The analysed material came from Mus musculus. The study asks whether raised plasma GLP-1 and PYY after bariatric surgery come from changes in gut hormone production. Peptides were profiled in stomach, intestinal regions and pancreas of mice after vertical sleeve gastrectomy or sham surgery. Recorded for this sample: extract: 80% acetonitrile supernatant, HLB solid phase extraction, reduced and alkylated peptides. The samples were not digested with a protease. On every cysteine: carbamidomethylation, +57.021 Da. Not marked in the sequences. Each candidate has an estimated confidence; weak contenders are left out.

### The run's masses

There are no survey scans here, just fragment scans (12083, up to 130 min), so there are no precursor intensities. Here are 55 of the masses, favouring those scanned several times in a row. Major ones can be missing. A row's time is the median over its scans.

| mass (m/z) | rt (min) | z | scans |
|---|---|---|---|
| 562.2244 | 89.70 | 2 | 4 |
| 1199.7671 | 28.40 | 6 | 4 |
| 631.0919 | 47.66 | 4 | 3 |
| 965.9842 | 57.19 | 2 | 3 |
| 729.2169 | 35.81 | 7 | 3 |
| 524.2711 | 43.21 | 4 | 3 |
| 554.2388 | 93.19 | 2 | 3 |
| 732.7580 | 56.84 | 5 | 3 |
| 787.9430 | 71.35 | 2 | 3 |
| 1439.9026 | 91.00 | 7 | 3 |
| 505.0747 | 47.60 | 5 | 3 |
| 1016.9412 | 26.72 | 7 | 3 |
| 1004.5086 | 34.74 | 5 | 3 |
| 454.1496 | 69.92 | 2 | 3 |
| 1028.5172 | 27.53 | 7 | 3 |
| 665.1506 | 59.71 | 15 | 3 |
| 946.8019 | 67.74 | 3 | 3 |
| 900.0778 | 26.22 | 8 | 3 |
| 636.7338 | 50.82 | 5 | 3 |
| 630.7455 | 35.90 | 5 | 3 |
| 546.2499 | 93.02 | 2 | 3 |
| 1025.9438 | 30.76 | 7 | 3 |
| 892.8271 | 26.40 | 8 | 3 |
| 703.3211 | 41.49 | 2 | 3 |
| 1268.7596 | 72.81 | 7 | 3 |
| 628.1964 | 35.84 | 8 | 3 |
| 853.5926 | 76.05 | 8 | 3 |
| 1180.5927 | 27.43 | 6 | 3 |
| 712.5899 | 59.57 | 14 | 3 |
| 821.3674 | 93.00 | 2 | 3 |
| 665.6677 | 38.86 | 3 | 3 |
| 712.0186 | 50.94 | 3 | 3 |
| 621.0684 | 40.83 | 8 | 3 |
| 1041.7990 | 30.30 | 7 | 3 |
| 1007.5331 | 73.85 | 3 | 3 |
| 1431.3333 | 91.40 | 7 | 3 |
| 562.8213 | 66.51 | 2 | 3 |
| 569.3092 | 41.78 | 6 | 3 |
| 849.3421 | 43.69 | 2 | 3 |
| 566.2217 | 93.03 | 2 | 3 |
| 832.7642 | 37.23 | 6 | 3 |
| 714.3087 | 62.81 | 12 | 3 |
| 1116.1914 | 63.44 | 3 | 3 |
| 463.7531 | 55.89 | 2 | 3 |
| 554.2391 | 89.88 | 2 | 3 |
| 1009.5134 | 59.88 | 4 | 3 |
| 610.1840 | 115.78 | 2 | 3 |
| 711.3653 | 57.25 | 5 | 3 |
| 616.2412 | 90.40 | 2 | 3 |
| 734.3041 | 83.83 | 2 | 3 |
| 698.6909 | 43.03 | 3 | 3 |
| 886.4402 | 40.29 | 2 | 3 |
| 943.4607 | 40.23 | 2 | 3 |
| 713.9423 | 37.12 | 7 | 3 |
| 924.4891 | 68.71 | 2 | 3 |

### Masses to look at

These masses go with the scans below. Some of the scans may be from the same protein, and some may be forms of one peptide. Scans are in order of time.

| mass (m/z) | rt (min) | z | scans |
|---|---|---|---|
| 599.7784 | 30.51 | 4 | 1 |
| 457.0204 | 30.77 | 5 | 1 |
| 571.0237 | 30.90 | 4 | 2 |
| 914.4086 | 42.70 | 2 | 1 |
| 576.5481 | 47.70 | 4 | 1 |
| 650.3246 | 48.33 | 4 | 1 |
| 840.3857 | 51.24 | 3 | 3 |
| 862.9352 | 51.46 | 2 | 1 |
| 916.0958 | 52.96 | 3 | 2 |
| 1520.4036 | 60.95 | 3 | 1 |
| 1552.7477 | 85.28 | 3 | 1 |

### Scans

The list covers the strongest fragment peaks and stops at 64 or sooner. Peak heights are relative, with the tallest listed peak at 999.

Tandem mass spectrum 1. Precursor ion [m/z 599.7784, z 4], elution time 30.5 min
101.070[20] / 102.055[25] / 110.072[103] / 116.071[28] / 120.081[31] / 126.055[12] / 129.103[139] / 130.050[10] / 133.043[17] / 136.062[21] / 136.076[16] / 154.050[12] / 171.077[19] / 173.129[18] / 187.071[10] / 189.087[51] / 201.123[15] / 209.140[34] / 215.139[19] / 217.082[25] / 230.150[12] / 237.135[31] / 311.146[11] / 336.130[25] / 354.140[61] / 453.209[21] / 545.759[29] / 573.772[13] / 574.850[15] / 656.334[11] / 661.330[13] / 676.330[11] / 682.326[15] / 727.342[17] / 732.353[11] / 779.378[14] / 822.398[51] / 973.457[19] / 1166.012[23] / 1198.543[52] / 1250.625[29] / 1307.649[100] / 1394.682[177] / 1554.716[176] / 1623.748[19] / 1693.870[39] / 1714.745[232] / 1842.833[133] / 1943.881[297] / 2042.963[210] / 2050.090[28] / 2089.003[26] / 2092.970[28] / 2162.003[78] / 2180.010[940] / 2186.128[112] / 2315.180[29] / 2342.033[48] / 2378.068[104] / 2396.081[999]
Ranking:
- SEHVTKCCSGSLVERRPCFS: 99%
Protein: Albumin (Alb, P07724)
Explained peaks:
ion	m/z
y6	822.40
y10	1250.63
y11	1307.65
y12	1394.68
y13	1554.72
y14	1714.75
y15	1842.83
y16	1943.88
y17	2042.96
y18	2180.01
y18^3	727.34
y18^4	545.76
b2	217.08
b3	354.14
b4	453.21
y18-H2O	2162.00
b3-H2O	336.13
a2	189.09
parent^2	1198.54
parent	2396.08
int. VT-CO	173.13
int. VT	201.12
int. HV-CO	209.14
int. TK	230.15
int. HV	237.14
imm(E)	102.06
imm(H)	110.07
imm(F)	120.08
imm(C(cam))	133.04

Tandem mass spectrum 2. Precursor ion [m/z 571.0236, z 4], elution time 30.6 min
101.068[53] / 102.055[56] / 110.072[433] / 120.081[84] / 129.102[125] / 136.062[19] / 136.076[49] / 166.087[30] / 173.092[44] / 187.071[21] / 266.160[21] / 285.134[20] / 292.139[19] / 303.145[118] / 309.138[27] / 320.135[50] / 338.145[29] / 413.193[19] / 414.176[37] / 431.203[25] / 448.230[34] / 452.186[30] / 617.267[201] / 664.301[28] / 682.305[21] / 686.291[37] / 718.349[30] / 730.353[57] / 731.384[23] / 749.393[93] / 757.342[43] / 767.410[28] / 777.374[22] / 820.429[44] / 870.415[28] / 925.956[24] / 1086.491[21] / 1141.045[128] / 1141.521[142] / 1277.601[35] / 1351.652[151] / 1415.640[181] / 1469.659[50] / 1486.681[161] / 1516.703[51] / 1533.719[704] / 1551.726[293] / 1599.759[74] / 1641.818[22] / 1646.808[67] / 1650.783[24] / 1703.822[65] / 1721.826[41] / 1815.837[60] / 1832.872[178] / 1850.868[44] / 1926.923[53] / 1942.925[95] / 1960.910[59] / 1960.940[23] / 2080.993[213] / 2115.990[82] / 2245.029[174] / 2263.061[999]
Ranking:
- EAHKSEIAHRYNDLGEQHF: 99%
Protein: Albumin (Alb, P07724)
Explained peaks:
ion	m/z
y1	166.09
y2	303.15
y3	431.20
y5	617.27
y5^2	309.14
y6	730.35
y11	1415.64
y12	1486.68
y13	1599.76
y15	1815.84
y17	2080.99
b3	338.15
b13	1551.73
b15	1721.83
b16	1850.87
b18	2115.99
y2-H2O	285.13
y3-H2O	413.19
y3-NH3	414.18
y12-NH3	1469.66
b3-H2O	320.14
b4-H2O	448.23
b6-H2O	664.30
b13-H2O	1533.72
b14-H2O	1646.81
b15-H2O	1703.82
b16-H2O	1832.87
a1	102.06
a2	173.09
parent^2	1141.05
int. GE	187.07
int. HK	266.16
int. GEQH	452.19
imm(H)	110.07
imm(F)	120.08
imm(Y)	136.08

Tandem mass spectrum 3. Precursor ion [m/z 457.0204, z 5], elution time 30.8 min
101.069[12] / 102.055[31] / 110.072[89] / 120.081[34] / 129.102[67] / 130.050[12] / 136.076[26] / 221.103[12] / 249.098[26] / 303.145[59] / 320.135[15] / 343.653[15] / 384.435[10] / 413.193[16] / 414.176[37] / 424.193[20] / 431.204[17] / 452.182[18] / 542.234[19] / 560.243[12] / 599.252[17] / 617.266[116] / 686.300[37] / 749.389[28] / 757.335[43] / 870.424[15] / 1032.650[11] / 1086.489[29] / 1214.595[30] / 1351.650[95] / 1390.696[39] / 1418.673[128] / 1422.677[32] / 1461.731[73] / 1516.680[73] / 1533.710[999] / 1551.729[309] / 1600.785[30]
The same neutral mass as scan 2, in a different charge state and at about the same time. Shared peaks include that scan's b13, y2, y3 and y5.
Ranking:
- EAHKSEIAHRYNDLGEQHF: 90%
Protein: Albumin (Alb, P07724)
Explained peaks:
ion	m/z
y2	303.15
y3	431.20
y4	560.24
y5	617.27
b13	1551.73
y3-H2O	413.19
y3-NH3	414.18
y4-H2O	542.23
y5-H2O	599.25
b3-H2O	320.14
b13-H2O	1533.71
a1	102.06
imm(H)	110.07
imm(F)	120.08
imm(Y)	136.08

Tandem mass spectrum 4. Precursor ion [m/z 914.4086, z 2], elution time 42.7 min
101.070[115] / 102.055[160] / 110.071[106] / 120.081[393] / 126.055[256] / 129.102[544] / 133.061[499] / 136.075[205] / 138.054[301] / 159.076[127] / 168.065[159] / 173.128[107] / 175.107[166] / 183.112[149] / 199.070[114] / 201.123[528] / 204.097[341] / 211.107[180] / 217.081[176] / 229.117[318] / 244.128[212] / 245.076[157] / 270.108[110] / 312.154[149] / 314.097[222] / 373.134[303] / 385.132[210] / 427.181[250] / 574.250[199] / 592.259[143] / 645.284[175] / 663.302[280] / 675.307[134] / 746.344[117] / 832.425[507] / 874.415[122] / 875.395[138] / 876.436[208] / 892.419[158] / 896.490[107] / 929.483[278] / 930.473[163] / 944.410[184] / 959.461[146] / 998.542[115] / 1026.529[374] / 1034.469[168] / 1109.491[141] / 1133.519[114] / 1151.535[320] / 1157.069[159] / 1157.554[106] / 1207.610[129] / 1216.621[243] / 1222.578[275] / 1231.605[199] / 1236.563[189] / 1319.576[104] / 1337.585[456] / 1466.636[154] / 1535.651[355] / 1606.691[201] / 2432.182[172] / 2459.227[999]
Ranking:
- EVTDFAKTCVADESAAN: 99%
Protein: Albumin (Alb, P07724)
Explained peaks:
ion	m/z
y1	133.06
y2	204.10
y12	1236.56
b2	229.12
b5	592.26
b6	663.30
b10	1151.54
b11	1222.58
b12	1337.59
b13	1466.64
b2-H2O	211.11
b3-H2O	312.15
b4-H2O	427.18
b5-H2O	574.25
b6-H2O	645.28
b8-H2O	874.42
b9-H2O	1034.47
b10-H2O	1133.52
b12-H2O	1319.58
b14-H2O	1535.65
b15-H2O	1606.69
a1	102.06
a2	201.12
int. SA	159.08
int. TD-H2O	199.07
int. TD	217.08
int. DE	245.08
imm(F)	120.08

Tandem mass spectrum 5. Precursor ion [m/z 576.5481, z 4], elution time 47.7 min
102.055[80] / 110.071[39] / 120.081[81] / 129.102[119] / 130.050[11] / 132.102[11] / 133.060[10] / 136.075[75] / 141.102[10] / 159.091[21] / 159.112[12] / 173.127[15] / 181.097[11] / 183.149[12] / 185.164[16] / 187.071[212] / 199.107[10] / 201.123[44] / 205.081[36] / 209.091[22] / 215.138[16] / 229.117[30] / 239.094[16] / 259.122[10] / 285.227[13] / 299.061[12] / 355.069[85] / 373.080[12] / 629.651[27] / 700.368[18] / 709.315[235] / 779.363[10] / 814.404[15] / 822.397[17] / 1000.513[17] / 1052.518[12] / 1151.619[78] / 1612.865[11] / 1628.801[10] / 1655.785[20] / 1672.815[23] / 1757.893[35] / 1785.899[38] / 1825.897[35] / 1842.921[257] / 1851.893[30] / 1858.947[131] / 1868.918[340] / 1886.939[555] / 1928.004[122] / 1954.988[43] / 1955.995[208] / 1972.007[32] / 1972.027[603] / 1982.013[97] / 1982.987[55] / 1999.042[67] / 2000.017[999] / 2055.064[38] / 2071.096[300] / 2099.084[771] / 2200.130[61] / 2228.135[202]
Ranking:
- NCRINRYGYFRATITIVEG: 90%
Protein: Transmembrane glycoprotein NMB (Gpnmb, Q99P91)
Explained peaks:
ion	m/z
y2	205.08
b6	814.40
b13	1672.82
b14	1785.90
b15	1886.94
b15^3	629.65
b16	2000.02
b16^2	1000.51
b17	2099.08
b17^3	700.37
b18	2228.14
y2-H2O	187.07
b13-NH3	1655.79
b15-H2O	1868.92
b16-H2O	1982.01
b16-NH3	1982.99
a14	1757.89
a15	1858.95
a16	1972.03
a17	2071.10
a18	2200.13
int. VE-CO	201.12
int. TI	215.14
int. VE	229.12
imm(E)	102.06
imm(F)	120.08
imm(Y)	136.08

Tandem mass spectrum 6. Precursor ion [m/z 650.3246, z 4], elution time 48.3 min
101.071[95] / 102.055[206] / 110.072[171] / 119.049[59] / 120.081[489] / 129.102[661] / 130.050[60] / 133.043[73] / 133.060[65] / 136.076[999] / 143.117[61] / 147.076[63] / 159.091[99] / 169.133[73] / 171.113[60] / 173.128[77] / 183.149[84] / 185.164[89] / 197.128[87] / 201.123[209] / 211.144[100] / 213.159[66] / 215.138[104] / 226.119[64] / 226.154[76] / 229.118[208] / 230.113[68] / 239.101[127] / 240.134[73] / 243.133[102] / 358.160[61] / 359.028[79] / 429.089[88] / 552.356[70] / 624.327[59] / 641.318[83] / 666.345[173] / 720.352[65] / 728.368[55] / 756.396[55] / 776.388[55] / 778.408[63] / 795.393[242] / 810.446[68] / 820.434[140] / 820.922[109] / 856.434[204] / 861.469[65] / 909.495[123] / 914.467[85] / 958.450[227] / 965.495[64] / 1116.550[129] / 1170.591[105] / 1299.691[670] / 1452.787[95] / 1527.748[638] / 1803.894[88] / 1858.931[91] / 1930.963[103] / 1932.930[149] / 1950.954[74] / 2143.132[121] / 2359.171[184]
Ranking:
- VEEPKNLVKTNCDLYEKLGEYG: 90%
Protein: Albumin (Alb, P07724)
Explained peaks:
ion	m/z
y2	239.10
y6	666.35
y7	795.39
y8	958.45
b2	229.12
b3	358.16
b7	810.45
b8	909.50
b13	1527.75
b14^2	820.92
b15	1803.89
b16	1932.93
a2	201.12
imm(E)	102.06
imm(C(cam))	133.04
imm(Y)	136.08

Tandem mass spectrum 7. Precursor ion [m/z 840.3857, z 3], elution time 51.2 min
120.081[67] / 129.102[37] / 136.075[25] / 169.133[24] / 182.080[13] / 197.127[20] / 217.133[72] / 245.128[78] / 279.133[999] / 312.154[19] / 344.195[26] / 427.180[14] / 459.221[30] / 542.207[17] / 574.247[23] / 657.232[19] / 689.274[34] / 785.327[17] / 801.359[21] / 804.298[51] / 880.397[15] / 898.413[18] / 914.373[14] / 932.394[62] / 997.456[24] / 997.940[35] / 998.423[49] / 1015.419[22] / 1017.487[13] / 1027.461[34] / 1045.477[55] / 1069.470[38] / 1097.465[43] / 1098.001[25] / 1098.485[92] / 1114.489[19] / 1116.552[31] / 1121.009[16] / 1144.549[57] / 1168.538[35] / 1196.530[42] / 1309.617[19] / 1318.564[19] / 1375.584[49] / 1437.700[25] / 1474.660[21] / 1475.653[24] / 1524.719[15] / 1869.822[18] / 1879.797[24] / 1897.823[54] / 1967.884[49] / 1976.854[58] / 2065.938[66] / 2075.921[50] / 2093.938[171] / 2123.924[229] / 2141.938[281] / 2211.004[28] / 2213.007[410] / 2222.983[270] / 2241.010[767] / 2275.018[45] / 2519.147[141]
Ranking:
- FPVDDDDKIVGGYTCRESSVPY: 99%
Protein: Anionic trypsin-2 (Prss2, P07146)
Explained peaks:
ion	m/z
y1	182.08
y2	279.13
y9	1098.49
y11	1318.56
y12	1375.58
y13	1474.66
y20	2275.02
b2	245.13
b3	344.20
b4	459.22
b5	574.25
b6	689.27
b7	804.30
b8	932.39
b9	1045.48
b10	1144.55
b17	1967.88
b19	2141.94
b20	2241.01
b20^2	1121.01
b9-H2O	1027.46
b19-H2O	2123.92
b20-H2O	2222.98
a2	217.13
a9	1017.49
a10	1116.55
a20	2213.01
int. PV-CO	169.13
int. PV	197.13
int. PVD	312.15
int. PVDD	427.18
int. PVDDD	542.21
int. PVDDDD	657.23
imm(F)	120.08
imm(Y)	136.08
y13+i	1475.65

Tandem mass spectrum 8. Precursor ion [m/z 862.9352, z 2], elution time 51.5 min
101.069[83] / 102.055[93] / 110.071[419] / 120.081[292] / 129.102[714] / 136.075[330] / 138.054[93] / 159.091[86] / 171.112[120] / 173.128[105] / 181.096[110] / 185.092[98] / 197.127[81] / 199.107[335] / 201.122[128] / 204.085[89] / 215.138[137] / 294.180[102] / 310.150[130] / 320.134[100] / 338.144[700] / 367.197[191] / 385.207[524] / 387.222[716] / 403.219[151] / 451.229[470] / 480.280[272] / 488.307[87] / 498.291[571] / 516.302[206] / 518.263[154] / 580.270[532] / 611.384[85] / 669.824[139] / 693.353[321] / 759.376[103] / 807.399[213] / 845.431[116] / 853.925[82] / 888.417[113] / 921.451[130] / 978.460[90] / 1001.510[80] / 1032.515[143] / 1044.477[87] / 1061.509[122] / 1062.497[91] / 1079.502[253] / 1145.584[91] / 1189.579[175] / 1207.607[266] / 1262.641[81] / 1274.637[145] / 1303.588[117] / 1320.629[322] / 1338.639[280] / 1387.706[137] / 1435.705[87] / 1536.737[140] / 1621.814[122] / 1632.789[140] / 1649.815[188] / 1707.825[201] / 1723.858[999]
Ranking:
- [Acetyl]-ASHLELNNGTKMPTLG: 99%
Protein: Aldo-keto reductase family 1 member B1 (Akr1b1, P45376)
Explained peaks:
ion	m/z
y4	387.22
y5	518.26
y10	1032.52
y11	1145.58
y12	1274.64
y13	1387.71
b3	338.14
b4	451.23
b5	580.27
b6	693.35
b7	807.40
b8	921.45
b9	978.46
b10	1079.50
b11	1207.61
b12	1338.64
b12^2	669.82
b13	1435.71
b14	1536.74
b15	1649.82
y2-H2O	171.11
b3-H2O	320.13
b10-H2O	1061.51
b11-H2O	1189.58
b12-H2O	1320.63
b15-NH3	1632.79
a3	310.15
parent-H2O^2	853.93
int. PT-H2O	181.10
int. TL-H2O	197.13
int. PT	199.11
int. TL	215.14
imm(E)	102.06
imm(H)	110.07

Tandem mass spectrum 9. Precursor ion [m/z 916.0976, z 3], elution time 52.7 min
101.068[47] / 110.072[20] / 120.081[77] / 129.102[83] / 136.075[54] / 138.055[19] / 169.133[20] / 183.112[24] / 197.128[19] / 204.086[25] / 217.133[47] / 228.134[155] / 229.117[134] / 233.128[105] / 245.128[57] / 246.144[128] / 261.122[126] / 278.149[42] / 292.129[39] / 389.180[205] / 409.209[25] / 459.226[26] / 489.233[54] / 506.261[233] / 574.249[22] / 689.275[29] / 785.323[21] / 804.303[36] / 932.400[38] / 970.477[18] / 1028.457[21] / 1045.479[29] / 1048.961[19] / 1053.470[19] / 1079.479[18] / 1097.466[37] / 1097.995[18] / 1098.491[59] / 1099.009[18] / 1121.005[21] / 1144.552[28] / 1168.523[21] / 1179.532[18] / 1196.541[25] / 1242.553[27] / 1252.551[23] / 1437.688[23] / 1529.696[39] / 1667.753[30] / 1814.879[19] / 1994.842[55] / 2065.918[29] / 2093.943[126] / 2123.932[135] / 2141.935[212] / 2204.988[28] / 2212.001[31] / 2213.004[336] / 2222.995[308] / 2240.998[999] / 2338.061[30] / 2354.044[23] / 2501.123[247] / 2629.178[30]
Relative to scan 7, the neutral mass is about 227.14 Da heavier. The peaks in common include that scan's b6, b7, b8, b9, b10, b19, b20 and b20^2. Moved by the same mass: that scan's y1 to 409.21 (y3 here), y2 to 506.26 (y4 here).
Ranking:
- FPVDDDDKIVGGYTCRESSVPYQV: 99%
Protein: Anionic trypsin-2 (Prss2, P07146)
Explained peaks:
ion	m/z
y2	246.14
y3	409.21
y4	506.26
y16	1814.88
b2	245.13
b4	459.23
b5	574.25
b6	689.28
b7	804.30
b8	932.40
b9	1045.48
b10	1144.55
b19	2141.94
b20	2241.00
b20^2	1121.01
b21	2338.06
b22	2501.12
b23	2629.18
y2-H2O	228.13
y2-NH3	229.12
y4-NH3	489.23
b9-NH3	1028.46
b19-H2O	2123.93
b20-H2O	2223.00
b22-NH3^2	1242.55
a2	217.13
a20	2213.00
int. PV-CO	169.13
int. PV	197.13
int. PY-CO	233.13
int. PY	261.12
int. YQ	292.13
int. PYQ	389.18
imm(F)	120.08
imm(Y)	136.08

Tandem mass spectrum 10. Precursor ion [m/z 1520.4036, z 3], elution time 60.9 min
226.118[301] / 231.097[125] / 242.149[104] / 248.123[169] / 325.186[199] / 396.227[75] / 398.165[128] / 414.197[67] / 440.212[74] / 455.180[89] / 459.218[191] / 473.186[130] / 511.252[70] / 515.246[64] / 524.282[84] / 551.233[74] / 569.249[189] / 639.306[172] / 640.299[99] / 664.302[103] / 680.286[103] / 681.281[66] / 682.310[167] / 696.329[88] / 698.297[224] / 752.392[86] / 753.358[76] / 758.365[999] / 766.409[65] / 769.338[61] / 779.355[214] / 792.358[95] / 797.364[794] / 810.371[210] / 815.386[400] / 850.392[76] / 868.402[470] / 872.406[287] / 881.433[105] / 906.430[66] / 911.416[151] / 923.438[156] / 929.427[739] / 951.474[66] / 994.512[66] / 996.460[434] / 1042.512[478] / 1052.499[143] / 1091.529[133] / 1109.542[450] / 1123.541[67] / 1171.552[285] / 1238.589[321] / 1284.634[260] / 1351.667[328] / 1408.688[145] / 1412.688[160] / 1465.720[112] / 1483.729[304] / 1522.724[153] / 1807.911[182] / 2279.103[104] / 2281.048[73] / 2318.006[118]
Ranking: unassigned

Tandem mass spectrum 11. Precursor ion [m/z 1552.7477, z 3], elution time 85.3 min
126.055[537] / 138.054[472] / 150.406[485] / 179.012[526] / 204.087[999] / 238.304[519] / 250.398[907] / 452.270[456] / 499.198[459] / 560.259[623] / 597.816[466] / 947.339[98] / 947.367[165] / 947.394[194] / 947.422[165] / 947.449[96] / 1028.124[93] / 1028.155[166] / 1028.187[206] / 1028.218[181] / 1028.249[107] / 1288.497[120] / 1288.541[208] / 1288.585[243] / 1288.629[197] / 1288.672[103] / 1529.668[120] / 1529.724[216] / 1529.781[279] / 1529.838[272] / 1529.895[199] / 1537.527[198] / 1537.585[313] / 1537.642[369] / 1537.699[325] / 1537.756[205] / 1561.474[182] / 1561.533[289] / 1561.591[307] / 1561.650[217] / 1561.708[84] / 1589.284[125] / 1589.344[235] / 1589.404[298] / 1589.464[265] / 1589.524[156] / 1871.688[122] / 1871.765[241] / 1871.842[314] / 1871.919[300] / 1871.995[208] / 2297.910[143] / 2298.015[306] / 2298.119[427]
Ranking: unidentified

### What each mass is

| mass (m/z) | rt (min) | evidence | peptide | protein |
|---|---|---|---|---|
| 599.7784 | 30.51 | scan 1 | SEHVTKCCSGSLVERRPCFS | Alb |
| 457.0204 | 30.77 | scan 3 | EAHKSEIAHRYNDLGEQHF | Alb |
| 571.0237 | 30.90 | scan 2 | EAHKSEIAHRYNDLGEQHF | Alb |
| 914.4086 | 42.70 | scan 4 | EVTDFAKTCVADESAAN | Alb |
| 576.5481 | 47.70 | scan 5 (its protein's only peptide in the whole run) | NCRINRYGYFRATITIVEG | Gpnmb (rests on one peptide) |
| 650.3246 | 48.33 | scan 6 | VEEPKNLVKTNCDLYEKLGEYG | Alb |
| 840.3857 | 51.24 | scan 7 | FPVDDDDKIVGGYTCRESSVPY | Prss2 |
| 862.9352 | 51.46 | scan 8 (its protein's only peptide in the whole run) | [Acetyl]-ASHLELNNGTKMPTLG | Akr1b1 (rests on one peptide) |
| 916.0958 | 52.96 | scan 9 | FPVDDDDKIVGGYTCRESSVPYQV | Prss2 |
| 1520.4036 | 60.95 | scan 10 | no label | - |
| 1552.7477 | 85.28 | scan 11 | no label | - |

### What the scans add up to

- Scans 1, 2, 3, 4 and 6: 4 peptides of Albumin (Alb, P07724). These scans cover residues 25-43, 69-85, 405-426 and 494-513 of its 608 residues.
- Scans 7 and 9: 2 peptides of Anionic trypsin-2 (Prss2, P07146). These scans cover residues 16-39 of its 246 residues.